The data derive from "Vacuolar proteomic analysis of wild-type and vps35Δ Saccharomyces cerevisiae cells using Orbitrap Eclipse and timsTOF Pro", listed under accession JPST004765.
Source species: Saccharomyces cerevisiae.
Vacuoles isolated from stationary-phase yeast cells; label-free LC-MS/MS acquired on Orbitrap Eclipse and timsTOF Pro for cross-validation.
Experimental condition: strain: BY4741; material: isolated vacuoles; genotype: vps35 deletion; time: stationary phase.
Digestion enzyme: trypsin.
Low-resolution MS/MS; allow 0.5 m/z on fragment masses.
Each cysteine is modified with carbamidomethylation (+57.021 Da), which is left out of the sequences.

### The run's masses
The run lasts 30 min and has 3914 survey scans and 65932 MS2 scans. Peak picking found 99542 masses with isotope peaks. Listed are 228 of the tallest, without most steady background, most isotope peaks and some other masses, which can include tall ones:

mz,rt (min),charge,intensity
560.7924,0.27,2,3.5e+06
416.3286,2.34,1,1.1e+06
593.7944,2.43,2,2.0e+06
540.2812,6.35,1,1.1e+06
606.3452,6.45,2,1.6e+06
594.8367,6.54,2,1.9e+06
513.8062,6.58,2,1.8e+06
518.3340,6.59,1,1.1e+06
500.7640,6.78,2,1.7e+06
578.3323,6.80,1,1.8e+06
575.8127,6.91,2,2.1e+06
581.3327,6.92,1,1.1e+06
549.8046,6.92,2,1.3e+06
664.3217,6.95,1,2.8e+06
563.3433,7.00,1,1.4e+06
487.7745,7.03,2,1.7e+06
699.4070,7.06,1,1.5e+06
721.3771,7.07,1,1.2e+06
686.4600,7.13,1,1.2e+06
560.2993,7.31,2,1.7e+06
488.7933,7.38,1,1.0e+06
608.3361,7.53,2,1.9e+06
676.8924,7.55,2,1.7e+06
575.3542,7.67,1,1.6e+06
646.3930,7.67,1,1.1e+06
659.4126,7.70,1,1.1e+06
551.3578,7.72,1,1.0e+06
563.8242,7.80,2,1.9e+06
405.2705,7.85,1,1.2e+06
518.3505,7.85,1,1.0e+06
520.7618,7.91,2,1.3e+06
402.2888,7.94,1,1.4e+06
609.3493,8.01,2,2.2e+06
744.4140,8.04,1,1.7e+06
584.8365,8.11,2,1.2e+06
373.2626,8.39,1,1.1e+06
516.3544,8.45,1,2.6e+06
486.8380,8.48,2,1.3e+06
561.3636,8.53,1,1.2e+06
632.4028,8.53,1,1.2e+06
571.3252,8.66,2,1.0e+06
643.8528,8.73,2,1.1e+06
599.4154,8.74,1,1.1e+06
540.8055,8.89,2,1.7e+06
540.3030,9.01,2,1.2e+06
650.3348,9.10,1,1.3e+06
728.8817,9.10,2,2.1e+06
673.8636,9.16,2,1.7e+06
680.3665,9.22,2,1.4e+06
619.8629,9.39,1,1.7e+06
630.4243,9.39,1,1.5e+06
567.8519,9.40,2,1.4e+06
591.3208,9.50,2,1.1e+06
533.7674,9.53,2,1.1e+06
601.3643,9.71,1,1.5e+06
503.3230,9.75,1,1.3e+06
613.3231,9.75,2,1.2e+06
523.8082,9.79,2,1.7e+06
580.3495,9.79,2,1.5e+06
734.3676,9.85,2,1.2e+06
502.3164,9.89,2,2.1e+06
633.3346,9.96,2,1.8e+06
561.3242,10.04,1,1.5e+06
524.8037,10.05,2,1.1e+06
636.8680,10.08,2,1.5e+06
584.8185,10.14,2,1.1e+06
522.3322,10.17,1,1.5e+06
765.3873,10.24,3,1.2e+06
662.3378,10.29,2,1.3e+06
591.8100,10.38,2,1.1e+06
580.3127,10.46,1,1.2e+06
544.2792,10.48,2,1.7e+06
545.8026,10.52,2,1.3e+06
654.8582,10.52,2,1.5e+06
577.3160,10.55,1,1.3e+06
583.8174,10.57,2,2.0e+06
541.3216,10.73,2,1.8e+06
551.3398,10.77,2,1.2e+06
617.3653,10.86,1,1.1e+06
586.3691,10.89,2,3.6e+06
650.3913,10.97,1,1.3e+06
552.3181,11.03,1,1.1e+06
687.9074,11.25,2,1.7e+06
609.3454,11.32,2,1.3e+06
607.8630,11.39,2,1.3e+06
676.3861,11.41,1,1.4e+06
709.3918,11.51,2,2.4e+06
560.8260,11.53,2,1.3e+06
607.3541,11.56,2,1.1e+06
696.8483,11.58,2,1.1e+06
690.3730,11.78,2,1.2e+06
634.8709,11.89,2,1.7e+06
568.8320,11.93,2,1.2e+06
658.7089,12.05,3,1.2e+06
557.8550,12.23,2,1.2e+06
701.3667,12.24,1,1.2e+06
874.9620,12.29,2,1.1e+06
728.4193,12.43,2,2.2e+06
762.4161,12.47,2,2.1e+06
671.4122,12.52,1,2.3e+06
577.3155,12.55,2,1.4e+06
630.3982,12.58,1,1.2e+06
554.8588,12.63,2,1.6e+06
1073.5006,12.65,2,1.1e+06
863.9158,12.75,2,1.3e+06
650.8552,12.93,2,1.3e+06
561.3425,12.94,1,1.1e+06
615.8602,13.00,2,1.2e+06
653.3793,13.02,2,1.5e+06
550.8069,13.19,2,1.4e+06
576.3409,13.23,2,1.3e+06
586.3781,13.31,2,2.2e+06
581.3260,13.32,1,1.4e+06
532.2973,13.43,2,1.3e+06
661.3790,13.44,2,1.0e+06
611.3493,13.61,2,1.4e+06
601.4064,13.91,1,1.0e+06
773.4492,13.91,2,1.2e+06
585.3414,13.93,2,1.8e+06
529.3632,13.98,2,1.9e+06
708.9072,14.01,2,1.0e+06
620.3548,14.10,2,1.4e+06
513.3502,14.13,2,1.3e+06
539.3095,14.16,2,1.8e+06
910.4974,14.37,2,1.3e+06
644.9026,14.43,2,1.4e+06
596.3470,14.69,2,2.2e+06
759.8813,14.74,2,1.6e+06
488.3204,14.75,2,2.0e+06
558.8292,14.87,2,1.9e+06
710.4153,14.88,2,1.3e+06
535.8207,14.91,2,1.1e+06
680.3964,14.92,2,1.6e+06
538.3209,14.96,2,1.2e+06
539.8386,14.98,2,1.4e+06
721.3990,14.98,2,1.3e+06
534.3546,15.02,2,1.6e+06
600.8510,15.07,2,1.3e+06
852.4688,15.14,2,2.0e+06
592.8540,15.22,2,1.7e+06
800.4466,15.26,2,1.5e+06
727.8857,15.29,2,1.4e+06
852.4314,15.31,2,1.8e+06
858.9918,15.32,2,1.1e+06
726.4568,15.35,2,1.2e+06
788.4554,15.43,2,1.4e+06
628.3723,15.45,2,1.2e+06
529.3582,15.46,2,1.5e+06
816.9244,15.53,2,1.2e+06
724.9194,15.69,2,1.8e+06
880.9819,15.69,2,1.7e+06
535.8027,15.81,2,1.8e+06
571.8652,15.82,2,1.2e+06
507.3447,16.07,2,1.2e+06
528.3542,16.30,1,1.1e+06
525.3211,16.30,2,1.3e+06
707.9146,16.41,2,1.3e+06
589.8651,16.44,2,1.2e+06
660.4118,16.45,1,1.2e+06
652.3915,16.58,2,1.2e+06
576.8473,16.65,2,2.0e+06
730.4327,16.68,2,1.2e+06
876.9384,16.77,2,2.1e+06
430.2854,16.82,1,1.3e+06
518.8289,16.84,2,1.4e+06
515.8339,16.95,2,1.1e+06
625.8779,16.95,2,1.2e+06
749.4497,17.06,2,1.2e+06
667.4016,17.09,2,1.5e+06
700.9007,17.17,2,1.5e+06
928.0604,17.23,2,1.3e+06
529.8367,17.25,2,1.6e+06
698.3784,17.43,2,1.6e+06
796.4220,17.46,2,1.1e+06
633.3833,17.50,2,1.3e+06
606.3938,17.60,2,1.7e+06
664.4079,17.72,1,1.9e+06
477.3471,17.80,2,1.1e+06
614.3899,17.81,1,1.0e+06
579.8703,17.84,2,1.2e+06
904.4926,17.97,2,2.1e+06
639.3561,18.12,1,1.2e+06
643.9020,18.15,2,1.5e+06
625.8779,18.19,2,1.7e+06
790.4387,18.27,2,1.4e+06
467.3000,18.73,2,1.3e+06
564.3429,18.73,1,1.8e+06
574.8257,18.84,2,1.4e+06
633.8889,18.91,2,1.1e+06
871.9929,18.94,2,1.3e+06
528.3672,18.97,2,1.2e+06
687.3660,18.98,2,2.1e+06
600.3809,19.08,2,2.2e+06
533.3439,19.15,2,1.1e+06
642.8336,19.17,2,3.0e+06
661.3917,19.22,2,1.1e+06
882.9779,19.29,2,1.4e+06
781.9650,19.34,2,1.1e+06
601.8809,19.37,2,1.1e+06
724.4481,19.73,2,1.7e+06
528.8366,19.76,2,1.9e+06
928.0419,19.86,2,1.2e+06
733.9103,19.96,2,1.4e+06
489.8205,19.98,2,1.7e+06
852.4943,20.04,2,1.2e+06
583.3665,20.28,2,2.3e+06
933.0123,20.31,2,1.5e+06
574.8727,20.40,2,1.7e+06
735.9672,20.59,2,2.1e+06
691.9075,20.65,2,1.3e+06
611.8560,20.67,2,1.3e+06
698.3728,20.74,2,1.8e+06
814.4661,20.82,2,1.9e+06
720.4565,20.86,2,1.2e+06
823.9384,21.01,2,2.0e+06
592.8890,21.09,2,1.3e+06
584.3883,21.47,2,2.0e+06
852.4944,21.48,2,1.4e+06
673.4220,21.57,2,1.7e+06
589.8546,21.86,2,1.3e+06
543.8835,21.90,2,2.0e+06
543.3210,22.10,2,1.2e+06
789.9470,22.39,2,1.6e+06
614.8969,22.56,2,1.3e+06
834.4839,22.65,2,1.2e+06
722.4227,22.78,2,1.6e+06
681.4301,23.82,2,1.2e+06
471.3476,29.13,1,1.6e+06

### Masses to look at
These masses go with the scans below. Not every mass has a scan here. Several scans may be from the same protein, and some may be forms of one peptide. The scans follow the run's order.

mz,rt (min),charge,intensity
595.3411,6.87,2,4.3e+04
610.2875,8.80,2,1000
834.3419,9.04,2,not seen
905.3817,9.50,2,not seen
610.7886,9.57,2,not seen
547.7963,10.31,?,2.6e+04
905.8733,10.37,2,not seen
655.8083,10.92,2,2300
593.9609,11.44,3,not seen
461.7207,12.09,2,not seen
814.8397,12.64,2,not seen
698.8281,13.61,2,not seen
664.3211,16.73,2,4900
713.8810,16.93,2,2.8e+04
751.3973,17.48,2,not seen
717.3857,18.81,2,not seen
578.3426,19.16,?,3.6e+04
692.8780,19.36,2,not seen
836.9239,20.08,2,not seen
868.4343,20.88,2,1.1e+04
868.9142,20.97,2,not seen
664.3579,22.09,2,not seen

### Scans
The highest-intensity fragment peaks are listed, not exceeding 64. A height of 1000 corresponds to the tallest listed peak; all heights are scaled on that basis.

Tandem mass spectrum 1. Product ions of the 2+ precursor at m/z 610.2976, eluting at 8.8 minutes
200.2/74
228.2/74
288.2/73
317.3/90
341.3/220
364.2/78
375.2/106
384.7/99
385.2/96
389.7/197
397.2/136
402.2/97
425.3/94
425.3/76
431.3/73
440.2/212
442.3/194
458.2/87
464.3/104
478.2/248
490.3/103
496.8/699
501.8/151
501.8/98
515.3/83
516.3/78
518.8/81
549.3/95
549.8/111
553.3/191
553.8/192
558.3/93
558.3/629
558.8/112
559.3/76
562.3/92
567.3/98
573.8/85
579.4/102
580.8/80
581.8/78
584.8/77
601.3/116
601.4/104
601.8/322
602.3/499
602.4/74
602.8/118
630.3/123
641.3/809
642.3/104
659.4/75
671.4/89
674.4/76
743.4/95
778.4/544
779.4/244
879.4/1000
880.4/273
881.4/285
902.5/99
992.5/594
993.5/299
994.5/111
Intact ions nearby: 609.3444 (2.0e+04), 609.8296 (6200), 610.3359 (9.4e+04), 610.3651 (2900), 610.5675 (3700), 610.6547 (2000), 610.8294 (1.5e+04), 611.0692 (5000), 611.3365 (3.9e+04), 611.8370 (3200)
Peak labels: 364.2: y3; 478.2: y4; 641.3: y5; 778.4: y6; 389.7: y6(2+); 879.4: y7; 440.2: y7(2+); 992.5: y8; 496.8: y8(2+); 553.3: y9(2+); 228.2: b2; 341.3: b3; 442.3: b4; 579.4: b5; 431.3: y7-H2O(2+); 425.3: b4-NH3; 562.3: b5-NH3; 200.2: a2; 601.3: precursor-H2O(2+); 642.3: y5 M+1; 779.4: y6 M+1; 880.4: y7 M+1; 993.5: y8 M+1
Ranked matches: {"NIITHYNCGK": 0.99}
From: Vacuolar morphogenesis protein 6 (VAM6, Q07468)

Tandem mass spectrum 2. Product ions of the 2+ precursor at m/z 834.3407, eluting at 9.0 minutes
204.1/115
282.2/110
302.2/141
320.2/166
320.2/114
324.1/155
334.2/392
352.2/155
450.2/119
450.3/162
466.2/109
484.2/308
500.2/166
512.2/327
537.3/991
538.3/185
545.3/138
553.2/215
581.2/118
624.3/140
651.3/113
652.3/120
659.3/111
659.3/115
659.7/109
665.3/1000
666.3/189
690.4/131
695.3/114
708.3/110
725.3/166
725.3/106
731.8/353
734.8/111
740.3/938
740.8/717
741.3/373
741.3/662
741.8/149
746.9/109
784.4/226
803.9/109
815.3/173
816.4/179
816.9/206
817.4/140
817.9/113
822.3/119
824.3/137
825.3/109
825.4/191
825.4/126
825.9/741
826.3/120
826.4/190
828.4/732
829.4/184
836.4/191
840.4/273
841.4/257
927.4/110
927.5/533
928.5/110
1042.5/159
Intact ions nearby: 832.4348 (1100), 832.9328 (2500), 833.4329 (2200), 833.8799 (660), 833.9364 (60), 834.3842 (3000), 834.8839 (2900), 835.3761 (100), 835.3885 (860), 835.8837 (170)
Peak labels: 450.3: y4; 537.3: y5; 665.3: y6; 828.4: y7; 927.5: y8; 1042.5: y9; 740.3: y12(2+); 352.2: b3; 512.2: b4; 840.4: b7; 334.2: b3-H2O; 822.3: b7-H2O; 324.1: a3; 484.2: a4; 825.4: precursor-H2O(2+); 538.3: y5 M+1; 666.3: y6 M+1; 829.4: y7 M+1; 928.5: y8 M+1
Ranked matches: {"TSYCNDVYQSDSTK": 0.90}
From: Vacuolar morphogenesis protein 6 (VAM6, Q07468)

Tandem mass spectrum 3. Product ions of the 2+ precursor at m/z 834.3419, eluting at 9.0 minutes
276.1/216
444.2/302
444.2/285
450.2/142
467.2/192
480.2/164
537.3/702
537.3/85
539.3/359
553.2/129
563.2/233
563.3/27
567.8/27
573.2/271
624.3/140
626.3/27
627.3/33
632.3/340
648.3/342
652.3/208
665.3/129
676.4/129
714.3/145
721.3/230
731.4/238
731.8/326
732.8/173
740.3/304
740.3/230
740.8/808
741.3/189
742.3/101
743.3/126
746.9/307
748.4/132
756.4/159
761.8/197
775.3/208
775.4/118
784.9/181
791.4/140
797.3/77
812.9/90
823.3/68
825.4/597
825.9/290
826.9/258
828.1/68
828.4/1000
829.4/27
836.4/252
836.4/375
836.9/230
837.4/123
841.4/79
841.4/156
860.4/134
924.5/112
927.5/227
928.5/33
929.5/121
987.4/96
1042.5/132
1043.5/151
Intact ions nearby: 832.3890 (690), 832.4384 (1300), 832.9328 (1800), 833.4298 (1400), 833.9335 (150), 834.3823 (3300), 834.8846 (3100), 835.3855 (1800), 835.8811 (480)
The same precursor as scan 2 and at about the same time. The peaks in common include scan 2's y4, y5, y6, y7, y8, y9 and y12(2+).
Peak labels: 450.2: y4; 537.3: y5; 665.3: y6; 828.4: y7; 927.5: y8; 1042.5: y9; 740.3: y12(2+); 626.3: b5; 823.3: b7-NH3; 825.4: precursor-H2O(2+); 829.4: y7 M+1; 928.5: y8 M+1
Ranked matches: {"TSYCNDVYQSDSTK": 0.99}
From: Vacuolar morphogenesis protein 6 (VAM6, Q07468)

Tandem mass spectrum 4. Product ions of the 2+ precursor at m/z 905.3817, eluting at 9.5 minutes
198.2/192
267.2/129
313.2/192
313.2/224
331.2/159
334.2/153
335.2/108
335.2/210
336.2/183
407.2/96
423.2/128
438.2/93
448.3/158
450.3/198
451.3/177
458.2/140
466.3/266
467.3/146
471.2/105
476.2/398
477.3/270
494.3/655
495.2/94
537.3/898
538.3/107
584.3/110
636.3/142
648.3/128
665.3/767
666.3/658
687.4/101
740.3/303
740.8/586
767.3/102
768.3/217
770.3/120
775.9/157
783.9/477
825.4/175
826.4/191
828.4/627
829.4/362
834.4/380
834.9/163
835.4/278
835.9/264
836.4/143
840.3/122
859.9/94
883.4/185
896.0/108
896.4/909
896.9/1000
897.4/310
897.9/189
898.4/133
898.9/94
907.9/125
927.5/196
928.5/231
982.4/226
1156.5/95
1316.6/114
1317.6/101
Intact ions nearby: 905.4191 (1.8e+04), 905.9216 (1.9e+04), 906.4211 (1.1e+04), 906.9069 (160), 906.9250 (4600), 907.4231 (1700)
Compared with scan 3, this peptide measures about 142.08 Da heavier. Shared peaks include that scan's y4, y5, y6, y7 and y8. Shifted by that mass: that scan's b5 to 768.3 (b7 here).
Peak labels: 335.2: y3; 450.3: y4; 537.3: y5; 665.3: y6; 828.4: y7; 927.5: y8; 1156.5: y10; 1316.6: y11; 783.9: y13(2+); 834.4: y14(2+); 331.2: b4; 494.3: b5; 768.3: b7; 883.4: b8; 982.4: b9; 648.3: y6-NH3; 313.2: b4-H2O; 476.2: b5-H2O; 636.3: b6-H2O; 466.3: a5; 740.3: y12(2+) or a7; 896.4: precursor-H2O(2+); 495.2: b5 M+1; 538.3: y5 M+1; 829.4: y7 M+1; 1317.6: y11 M+1
Ranked matches: {"AATSYCNDVYQSDSTK": 0.99}
From: Vacuolar morphogenesis protein 6 (VAM6, Q07468)

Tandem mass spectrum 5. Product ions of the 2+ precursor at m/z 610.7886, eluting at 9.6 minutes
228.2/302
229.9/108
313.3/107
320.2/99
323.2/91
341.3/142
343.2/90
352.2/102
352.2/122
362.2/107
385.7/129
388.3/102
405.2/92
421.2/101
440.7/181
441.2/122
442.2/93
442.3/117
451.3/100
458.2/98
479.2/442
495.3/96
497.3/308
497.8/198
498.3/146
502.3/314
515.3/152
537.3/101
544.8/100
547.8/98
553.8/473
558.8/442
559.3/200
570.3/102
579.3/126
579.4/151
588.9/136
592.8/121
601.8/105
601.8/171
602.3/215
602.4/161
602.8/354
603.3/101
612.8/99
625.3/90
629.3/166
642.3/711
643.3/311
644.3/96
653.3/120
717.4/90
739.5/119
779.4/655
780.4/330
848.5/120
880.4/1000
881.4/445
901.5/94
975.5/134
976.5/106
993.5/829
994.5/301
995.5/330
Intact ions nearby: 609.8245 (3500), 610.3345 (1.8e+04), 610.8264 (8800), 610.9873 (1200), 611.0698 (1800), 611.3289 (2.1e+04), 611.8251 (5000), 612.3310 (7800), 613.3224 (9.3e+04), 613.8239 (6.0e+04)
Against scan 1, the neutral mass is about 0.98 Da heavier. The peaks in common include scan 1's b2, b3, b4, b5, y7(2+), y8(2+) and y9(2+).
Peak labels: 479.2: y4; 642.3: y5; 779.4: y6; 880.4: y7; 440.7: y7(2+); 993.5: y8; 497.3: y8(2+); 553.8: y9(2+); 228.2: b2; 341.3: b3; 442.3: b4; 579.4: b5; 625.3: y5-NH3; 975.5: y8-H2O; 323.2: b3-H2O; 313.3: a3; 601.8: precursor-H2O(2+); 643.3: y5 M+1; 780.4: y6 M+1; 881.4: y7 M+1; 994.5: y8 M+1
Ranked matches: {"NIITHYN[Deamidated]CGK": 0.85}
From: Vacuolar morphogenesis protein 6 (VAM6, Q07468)

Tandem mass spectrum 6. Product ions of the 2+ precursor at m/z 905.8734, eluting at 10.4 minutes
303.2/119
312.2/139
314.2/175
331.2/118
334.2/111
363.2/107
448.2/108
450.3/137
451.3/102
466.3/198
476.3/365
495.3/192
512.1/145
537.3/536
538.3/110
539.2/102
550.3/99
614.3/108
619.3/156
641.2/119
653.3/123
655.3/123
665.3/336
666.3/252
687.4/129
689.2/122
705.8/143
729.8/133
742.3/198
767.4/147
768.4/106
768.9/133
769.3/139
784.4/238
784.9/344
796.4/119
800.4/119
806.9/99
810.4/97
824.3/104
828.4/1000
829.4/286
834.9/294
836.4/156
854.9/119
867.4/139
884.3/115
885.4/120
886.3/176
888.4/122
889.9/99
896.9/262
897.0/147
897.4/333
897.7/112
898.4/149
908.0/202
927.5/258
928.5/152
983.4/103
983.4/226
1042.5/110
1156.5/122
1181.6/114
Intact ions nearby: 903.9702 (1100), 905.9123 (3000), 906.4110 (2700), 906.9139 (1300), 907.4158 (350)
Peak labels: 450.3: y4; 537.3: y5; 665.3: y6; 828.4: y7; 927.5: y8; 1042.5: y9; 784.4: y13(2+); 834.9: y14(2+); 331.2: b4; 769.3: b7; 884.3: b8; 983.4: b9; 810.4: y7-H2O; 476.3: b5-H2O; 303.2: a4; 466.3: a5; 896.9: precursor-H2O(2+); 538.3: y5 M+1; 829.4: y7 M+1; 928.5: y8 M+1
Ranked matches: {"AATSYCN[Deamidated]DVYQSDSTK": 0.25}
From: Vacuolar morphogenesis protein 6 (VAM6, Q07468), if the peptide is right

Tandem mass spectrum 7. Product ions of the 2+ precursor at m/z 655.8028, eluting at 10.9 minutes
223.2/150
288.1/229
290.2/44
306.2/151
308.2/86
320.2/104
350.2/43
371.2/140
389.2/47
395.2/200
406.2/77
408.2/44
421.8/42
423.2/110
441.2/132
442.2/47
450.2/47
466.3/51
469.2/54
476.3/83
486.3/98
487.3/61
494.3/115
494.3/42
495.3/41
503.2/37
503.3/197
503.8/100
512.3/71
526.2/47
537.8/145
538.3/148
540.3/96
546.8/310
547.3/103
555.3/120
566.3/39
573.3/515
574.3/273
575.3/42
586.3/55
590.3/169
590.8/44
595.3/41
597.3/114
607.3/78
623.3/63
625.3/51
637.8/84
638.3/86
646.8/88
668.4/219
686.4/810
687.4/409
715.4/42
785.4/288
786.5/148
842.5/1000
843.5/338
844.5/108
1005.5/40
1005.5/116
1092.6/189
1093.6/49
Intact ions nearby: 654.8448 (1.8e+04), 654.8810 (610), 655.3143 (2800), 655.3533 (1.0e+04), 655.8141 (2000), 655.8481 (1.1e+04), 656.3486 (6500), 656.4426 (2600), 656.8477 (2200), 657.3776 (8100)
Peak labels: 371.2: y3; 486.3: y4; 573.3: y5; 686.4: y6; 785.4: y7; 842.5: y8; 421.8: y8(2+); 1005.5: y9; 503.3: y9(2+); 1092.6: y10; 546.8: y10(2+); 590.3: y11(2+); 306.2: b3; 526.2: b5; 625.3: b6; 555.3: y5-H2O; 668.4: y6-H2O; 494.3: y9-H2O(2+); 537.8: y10-H2O(2+); 288.1: b3-H2O; 607.3: b6-H2O; 441.2: a4; 597.3: a6; 646.8: precursor-H2O(2+); 687.4: y6 M+1; 786.5: y7 M+1; 843.5: y8 M+1; 1093.6: y10 M+1
Ranked matches: {"MSSYGVLSDSHK": 0.99}
From: Vacuolar morphogenesis protein 6 (VAM6, Q07468)

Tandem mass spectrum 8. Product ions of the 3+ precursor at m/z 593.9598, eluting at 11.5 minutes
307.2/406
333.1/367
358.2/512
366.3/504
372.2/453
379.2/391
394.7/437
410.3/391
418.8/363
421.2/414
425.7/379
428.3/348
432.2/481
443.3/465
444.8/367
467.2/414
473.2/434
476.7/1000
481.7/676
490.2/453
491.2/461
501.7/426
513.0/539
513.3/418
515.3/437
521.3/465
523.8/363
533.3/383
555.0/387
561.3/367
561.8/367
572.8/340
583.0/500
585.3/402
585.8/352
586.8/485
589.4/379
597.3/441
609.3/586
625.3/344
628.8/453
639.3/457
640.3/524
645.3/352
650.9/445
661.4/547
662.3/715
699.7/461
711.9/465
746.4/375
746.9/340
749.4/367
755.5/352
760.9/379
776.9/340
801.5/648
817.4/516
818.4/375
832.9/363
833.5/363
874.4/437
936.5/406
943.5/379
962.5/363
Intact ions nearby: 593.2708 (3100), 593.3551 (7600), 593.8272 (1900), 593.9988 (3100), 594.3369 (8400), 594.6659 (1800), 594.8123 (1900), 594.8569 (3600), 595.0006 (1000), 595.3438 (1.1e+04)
Peak labels: 589.4: y5; 801.5: y7; 513.3: y9(2+); 650.9: y11(2+); 640.3: b5; 760.9: b13(2+); 817.4: b14(2+); 490.2: y4 or b8(2+)
Ranked matches: {"VENHCDSHVIVTELK": 0.99}
From: Vacuolar morphogenesis protein 6 (VAM6, Q07468)

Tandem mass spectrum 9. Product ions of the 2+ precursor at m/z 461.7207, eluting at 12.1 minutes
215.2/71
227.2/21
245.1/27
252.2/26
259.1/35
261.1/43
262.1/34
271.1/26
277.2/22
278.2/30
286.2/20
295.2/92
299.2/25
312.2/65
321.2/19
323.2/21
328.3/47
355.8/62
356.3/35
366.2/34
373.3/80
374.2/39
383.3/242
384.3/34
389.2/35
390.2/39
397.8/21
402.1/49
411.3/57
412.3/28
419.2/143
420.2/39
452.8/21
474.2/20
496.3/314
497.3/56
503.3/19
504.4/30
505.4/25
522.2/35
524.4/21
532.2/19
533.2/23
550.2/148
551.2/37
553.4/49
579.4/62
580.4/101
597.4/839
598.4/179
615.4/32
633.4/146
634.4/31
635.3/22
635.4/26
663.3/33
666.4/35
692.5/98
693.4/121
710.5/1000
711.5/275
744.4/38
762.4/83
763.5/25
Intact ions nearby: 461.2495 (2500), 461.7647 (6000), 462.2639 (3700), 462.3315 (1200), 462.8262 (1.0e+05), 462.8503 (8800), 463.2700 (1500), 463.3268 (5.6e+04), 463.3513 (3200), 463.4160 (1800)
Peak labels: 373.3: y3; 504.4: y4; 633.4: y5; 762.4: y6; 419.2: b3; 550.2: b4; 663.3: b5; 356.3: y3-NH3; 615.4: y5-H2O; 744.4: y6-H2O; 532.2: b4-H2O; 420.2: b3 M+1; 551.2: b4 M+1; 634.4: y5 M+1; 763.5: y6 M+1
Ranked matches: {"CEEMIIK": 0.90}
From: Vacuolar morphogenesis protein 6 (VAM6, Q07468)

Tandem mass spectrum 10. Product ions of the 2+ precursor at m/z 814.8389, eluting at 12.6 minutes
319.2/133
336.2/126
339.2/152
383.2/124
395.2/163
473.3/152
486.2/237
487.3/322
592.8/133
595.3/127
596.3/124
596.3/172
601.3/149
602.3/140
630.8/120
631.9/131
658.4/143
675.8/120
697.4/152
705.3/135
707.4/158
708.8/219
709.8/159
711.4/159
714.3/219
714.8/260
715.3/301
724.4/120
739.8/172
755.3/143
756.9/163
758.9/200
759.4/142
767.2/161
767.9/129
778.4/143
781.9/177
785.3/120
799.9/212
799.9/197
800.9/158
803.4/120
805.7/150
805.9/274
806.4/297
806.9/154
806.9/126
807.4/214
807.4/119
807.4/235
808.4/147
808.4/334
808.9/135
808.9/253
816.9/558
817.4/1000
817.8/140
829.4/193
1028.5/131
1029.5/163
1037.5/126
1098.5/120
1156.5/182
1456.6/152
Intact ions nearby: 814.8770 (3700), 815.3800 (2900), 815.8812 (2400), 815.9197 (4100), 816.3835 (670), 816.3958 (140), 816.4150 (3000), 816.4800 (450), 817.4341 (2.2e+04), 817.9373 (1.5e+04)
Peak labels: 595.3: y5; 829.4: y7; 1028.5: y9; 714.3: y12(2+); 339.2: b3; 486.2: b4; 601.3: b5; 805.9: precursor-H2O(2+)
Ranked matches: {"NSHFDAQSFSSMDR": 0.90}
From: Vacuolar morphogenesis protein 6 (VAM6, Q07468)

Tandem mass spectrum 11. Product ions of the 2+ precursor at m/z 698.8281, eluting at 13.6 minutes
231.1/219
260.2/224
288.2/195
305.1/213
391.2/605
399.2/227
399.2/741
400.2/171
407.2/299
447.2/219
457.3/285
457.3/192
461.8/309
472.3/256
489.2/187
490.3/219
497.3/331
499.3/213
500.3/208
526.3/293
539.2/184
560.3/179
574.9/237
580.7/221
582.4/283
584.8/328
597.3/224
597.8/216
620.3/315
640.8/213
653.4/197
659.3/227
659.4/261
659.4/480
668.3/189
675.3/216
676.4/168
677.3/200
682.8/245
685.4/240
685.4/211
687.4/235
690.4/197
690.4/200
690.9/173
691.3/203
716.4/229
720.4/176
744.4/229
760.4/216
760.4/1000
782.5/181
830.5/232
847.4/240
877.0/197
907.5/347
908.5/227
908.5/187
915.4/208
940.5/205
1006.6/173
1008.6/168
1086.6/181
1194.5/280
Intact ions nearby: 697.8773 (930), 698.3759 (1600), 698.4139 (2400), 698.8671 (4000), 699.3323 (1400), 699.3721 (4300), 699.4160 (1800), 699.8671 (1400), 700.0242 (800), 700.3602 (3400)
Peak labels: 288.2: y2; 659.4: y5; 760.4: y6; 907.5: y7; 1006.6: y8; 231.1: b2; 391.2: b3; 490.3: b4; 472.3: b4-H2O; 720.4: b6-H2O; 908.5: y7 M+1
Ranked matches: {"TECVFTQQDLR": 0.90}
From: Activatory protein CHA4 (CHA4, P43634)

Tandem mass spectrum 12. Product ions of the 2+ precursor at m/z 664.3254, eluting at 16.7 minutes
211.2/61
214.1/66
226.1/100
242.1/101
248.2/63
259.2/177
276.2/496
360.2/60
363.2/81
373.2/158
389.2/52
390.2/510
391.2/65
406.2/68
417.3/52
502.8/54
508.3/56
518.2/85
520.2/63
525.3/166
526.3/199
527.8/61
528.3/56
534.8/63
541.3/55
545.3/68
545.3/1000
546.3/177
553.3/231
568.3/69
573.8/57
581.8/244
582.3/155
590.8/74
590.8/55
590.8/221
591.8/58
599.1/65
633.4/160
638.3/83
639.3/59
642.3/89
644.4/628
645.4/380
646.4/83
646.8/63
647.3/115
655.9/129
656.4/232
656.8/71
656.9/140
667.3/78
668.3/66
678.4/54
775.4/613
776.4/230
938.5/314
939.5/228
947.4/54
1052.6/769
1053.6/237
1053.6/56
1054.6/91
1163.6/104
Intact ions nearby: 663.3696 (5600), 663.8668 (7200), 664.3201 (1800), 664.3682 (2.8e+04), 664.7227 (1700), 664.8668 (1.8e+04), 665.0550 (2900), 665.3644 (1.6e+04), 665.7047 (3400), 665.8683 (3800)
Peak labels: 417.3: y3; 545.3: y4; 644.4: y5; 775.4: y6; 938.5: y7; 1052.6: y8; 590.8: y9(2+); 276.2: b2; 390.2: b3; 553.3: b4; 528.3: y4-NH3; 1163.6: y9-NH3; 581.8: y9-H2O(2+); 259.2: b2-NH3; 373.2: b3-NH3; 667.3: b5-NH3; 248.2: a2; 525.3: a4; 391.2: b3 M+1; 546.3: y4 M+1; 776.4: y6 M+1; 939.5: y7 M+1; 1053.6: y8 M+1
Ranked matches: {"FQNYMVQLER": 0.99}
From: Vacuolar morphogenesis protein 6 (VAM6, Q07468)

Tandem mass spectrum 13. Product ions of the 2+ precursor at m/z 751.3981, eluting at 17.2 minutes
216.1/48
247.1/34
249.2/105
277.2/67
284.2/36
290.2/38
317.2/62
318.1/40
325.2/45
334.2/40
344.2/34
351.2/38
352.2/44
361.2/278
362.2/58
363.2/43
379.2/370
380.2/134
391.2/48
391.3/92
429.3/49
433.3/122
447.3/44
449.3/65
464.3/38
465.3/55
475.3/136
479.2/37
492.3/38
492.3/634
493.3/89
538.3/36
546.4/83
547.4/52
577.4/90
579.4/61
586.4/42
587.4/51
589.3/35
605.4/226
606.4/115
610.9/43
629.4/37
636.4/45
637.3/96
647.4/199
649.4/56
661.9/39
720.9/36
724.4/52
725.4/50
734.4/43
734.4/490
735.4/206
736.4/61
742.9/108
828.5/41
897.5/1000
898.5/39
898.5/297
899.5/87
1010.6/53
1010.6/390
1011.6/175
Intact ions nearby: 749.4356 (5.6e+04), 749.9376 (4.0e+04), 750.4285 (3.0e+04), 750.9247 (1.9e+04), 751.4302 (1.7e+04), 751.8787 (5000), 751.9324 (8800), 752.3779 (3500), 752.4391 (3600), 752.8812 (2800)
Peak labels: 433.3: y4; 546.4: y5; 647.4: y6; 734.4: y7; 897.5: y8; 449.3: y8(2+); 1010.6: y9; 216.1: b2; 379.2: b3; 492.3: b4; 605.4: b5; 629.4: y6-H2O; 361.2: b3-H2O; 475.3: b4-NH3; 587.4: b5-H2O; 351.2: a3; 464.3: a4; 577.4: a5; 380.2: b3 M+1; 493.3: b4 M+1; 606.4: b5 M+1; 735.4: y7 M+1; 898.5: y8 M+1; 1011.6: y9 M+1
Ranked matches: {"NTYLIYSTINTAK": 0.99}
From: Vacuolar morphogenesis protein 6 (VAM6, Q07468)

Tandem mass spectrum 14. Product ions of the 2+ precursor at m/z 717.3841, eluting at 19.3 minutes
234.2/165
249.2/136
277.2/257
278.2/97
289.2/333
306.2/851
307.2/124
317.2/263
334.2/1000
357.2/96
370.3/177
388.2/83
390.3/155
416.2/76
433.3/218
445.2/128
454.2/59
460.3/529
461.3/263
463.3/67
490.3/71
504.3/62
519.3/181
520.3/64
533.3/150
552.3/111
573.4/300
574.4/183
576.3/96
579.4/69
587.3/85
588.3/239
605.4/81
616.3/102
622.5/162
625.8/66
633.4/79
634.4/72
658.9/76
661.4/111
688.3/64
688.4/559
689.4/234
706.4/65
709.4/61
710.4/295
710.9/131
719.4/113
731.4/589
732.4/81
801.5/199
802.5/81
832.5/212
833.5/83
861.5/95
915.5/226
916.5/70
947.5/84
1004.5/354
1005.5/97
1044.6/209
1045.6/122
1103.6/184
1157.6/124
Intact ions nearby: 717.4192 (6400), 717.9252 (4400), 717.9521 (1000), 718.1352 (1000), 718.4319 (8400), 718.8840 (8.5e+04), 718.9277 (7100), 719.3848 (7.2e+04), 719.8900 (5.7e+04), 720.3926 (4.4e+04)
Peak labels: 460.3: y4; 573.4: y5; 688.4: y6; 801.5: y7; 915.5: y8; 1044.6: y9; 1157.6: y10; 579.4: y10(2+); 277.2: b2; 390.3: b3; 519.3: b4; 633.4: b5; 861.5: b7; 616.3: b5-NH3; 249.2: a2; 605.4: a5; 520.3: b4 M+1; 689.4: y6 M+1; 802.5: y7 M+1; 916.5: y8 M+1; 1045.6: y9 M+1
Ranked matches: {"LYLENLDIPSTR": 0.99}
From: Vacuolar morphogenesis protein 6 (VAM6, Q07468)

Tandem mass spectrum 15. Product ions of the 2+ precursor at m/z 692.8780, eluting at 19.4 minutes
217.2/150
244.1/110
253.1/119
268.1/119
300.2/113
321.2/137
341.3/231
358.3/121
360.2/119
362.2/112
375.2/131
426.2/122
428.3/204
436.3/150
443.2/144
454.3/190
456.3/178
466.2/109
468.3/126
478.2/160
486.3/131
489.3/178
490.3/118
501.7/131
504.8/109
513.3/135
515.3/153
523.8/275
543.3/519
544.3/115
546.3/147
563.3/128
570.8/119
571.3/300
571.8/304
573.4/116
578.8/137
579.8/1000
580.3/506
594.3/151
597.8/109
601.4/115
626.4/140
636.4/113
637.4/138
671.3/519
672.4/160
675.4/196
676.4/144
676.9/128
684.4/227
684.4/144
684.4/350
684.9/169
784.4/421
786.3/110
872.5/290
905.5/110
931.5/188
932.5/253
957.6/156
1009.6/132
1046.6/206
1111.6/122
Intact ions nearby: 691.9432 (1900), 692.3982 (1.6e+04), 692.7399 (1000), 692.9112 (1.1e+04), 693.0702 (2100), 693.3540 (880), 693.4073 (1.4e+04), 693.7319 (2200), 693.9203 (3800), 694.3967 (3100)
Peak labels: 428.3: y4; 543.3: y5; 671.3: y6; 784.4: y7; 931.5: y8; 466.2: y8(2+); 579.8: y10(2+); 636.4: y11(2+); 454.3: b4; 601.4: b5; 957.6: b8; 217.2: y2-NH3; 436.3: b4-H2O; 573.4: a5; 544.3: y5 M+1; 672.4: y6 M+1
Ranked matches: {"LILNFLQDHGSK": 0.90}
From: Vacuolar morphogenesis protein 6 (VAM6, Q07468)

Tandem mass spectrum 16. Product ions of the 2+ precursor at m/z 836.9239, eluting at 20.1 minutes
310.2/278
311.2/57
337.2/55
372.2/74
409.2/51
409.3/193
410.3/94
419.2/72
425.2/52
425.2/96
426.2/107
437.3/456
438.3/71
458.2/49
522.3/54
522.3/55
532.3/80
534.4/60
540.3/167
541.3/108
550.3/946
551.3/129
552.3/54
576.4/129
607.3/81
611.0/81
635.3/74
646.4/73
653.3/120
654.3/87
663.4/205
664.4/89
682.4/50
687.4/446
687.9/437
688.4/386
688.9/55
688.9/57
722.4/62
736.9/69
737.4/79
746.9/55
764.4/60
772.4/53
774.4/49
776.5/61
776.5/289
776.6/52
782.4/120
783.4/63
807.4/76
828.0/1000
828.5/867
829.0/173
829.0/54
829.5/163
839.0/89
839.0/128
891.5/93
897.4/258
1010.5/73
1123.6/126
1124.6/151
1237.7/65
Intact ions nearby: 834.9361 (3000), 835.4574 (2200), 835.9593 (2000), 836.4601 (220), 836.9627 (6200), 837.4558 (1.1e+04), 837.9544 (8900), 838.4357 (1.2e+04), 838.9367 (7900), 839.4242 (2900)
Peak labels: 310.2: y2; 425.2: y3; 540.3: y4; 653.3: y5; 782.4: y6; 897.4: y7; 1010.5: y8; 1123.6: y9; 687.4: y11(2+); 736.9: y12(2+); 772.4: y13(2+); 437.3: b4; 550.3: b5; 663.4: b6; 776.5: b7; 891.5: b8; 764.4: y6-H2O; 419.2: b4-H2O; 532.3: b5-H2O; 646.4: b6-NH3; 409.3: a4; 828.0: precursor-H2O(2+); 438.3: b4 M+1; 551.3: b5 M+1; 664.4: b6 M+1; 783.4: y6 M+1
Ranked matches: {"EAVHILLDEIDDYK": 0.99}
From: Vacuolar morphogenesis protein 6 (VAM6, Q07468)

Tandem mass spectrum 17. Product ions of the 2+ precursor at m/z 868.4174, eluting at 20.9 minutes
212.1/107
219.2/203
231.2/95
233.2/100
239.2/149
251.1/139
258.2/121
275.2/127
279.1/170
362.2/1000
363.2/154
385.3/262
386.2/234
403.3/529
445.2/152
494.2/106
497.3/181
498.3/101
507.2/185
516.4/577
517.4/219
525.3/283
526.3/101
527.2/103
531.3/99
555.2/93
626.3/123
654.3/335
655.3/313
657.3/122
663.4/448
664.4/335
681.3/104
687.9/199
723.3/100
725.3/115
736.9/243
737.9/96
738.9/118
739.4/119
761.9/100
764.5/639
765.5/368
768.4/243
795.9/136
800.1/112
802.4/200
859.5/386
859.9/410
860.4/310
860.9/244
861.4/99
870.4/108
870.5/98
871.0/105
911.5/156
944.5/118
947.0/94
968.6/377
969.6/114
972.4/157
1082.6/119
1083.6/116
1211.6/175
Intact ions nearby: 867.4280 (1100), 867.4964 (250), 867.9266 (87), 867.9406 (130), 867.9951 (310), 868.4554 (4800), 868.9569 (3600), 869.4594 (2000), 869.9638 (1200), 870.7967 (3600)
Peak labels: 275.2: y2; 403.3: y3; 516.4: y4; 663.4: y5; 764.5: y6; 911.5: y7; 968.6: y8; 1082.6: y9; 1211.6: y10; 687.9: y11(2+); 362.2: b3; 525.3: b4; 654.3: b5; 768.4: b6; 972.4: b8; 258.2: y2-NH3; 385.3: y3-H2O; 507.2: b4-H2O; 219.2: a2; 497.3: a4; 626.3: a5; 944.5: a8; 859.5: precursor-H2O(2+); 363.2: b3 M+1; 517.4: y4 M+1; 526.3: b4 M+1; 765.5: y6 M+1; 969.6: y8 M+1
Ranked matches: {"FVDYENGFTFLQQK": 0.99}
From: Vacuolar morphogenesis protein 6 (VAM6, Q07468)

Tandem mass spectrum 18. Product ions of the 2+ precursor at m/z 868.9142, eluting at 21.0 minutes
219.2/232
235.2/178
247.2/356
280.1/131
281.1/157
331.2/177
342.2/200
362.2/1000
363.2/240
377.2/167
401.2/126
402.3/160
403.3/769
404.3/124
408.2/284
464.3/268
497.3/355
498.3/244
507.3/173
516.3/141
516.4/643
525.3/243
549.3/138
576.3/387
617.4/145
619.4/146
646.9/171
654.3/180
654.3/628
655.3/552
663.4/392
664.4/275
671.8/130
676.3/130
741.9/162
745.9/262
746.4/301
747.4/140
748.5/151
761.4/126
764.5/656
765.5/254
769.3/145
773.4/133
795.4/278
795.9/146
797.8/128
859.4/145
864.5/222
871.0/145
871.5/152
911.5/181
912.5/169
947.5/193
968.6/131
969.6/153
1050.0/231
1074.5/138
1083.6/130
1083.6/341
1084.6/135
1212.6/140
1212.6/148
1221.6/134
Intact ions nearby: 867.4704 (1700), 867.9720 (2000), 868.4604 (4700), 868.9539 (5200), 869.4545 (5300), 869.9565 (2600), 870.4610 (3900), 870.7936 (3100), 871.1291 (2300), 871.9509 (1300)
Against scan 17, the neutral mass is about 0.99 Da heavier. The peaks in common include that scan's b4, b5, y3, y4, y5, y6, y7 and y8.
Peak labels: 403.3: y3; 516.4: y4; 663.4: y5; 764.5: y6; 911.5: y7; 968.6: y8; 1083.6: y9; 1212.6: y10; 745.9: y12(2+); 795.4: y13(2+); 247.2: b2; 362.2: b3; 525.3: b4; 654.3: b5; 769.3: b6; 1074.5: b9; 1221.6: b10; 507.3: b4-H2O; 219.2: a2; 497.3: a4; 363.2: b3 M+1; 404.3: y3 M+1; 765.5: y6 M+1; 1084.6: y9 M+1
Ranked matches: {"FVDYEN[Deamidated]GFTFLQQK": 0.95}
From: Vacuolar morphogenesis protein 6 (VAM6, Q07468)

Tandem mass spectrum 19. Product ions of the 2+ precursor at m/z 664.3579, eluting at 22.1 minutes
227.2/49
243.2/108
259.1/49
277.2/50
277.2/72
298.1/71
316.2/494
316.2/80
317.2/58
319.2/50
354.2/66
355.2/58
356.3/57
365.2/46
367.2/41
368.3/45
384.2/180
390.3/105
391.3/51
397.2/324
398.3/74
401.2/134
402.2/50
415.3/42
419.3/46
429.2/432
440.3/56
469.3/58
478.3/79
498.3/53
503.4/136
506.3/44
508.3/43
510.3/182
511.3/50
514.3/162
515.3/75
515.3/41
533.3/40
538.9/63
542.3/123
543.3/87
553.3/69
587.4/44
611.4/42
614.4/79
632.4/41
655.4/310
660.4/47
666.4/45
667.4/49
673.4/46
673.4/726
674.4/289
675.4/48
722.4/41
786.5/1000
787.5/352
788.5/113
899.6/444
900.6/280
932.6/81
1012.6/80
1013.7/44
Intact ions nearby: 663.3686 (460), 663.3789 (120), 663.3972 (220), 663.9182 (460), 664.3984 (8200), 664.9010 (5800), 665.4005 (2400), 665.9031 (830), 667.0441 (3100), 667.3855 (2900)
Peak labels: 397.2: y3; 510.3: y4; 673.4: y5; 786.5: y6; 899.6: y7; 1012.6: y8; 316.2: b3; 429.2: b4; 542.3: b5; 298.1: b3-H2O; 401.2: a4; 514.3: a5; 398.3: y3 M+1; 511.3: y4 M+1; 674.4: y5 M+1; 787.5: y6 M+1; 900.6: y7 M+1; 1013.7: y8 M+1
Ranked matches: {"GEELLLYLYSK": 0.99}
From: Vacuolar morphogenesis protein 6 (VAM6, Q07468)

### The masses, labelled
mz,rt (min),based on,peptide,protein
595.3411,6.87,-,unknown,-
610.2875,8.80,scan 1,NIITHYNCGK,VAM6
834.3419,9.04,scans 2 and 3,TSYCNDVYQSDSTK,VAM6
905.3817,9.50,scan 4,AATSYCNDVYQSDSTK,VAM6
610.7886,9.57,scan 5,NIITHYN[Deamidated]CGK,VAM6
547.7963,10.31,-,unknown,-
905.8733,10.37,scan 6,AATSYCN[Deamidated]DVYQSDSTK (only a guess),"VAM6, if the peptide is right"
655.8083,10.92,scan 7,MSSYGVLSDSHK,VAM6
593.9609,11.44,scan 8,VENHCDSHVIVTELK,VAM6
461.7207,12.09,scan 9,CEEMIIK,VAM6
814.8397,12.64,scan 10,NSHFDAQSFSSMDR,VAM6
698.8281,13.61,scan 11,TECVFTQQDLR,CHA4
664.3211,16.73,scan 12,FQNYMVQLER,VAM6
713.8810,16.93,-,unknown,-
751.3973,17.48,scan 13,NTYLIYSTINTAK,VAM6
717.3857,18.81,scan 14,LYLENLDIPSTR,VAM6
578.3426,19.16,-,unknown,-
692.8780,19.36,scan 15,LILNFLQDHGSK,VAM6
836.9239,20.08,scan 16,EAVHILLDEIDDYK,VAM6
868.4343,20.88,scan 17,FVDYENGFTFLQQK,VAM6
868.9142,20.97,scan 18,FVDYEN[Deamidated]GFTFLQQK,VAM6
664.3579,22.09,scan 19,GEELLLYLYSK,VAM6

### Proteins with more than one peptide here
- Scans 1, 2, 3, 4, 5, 7, 8, 9, 10, 12, 13, 14, 15, 16, 17, 18 and 19: 14 peptides of Vacuolar morphogenesis protein 6 (VAM6, Q07468). These scans cover residues 125-137, 228-241, 337-350, 457-466, 477-483, 625-639, 782-793, 850-890, 903-914, 973-984 and 1009-1018 of its 1049 residues. Scan 6 may belong here too.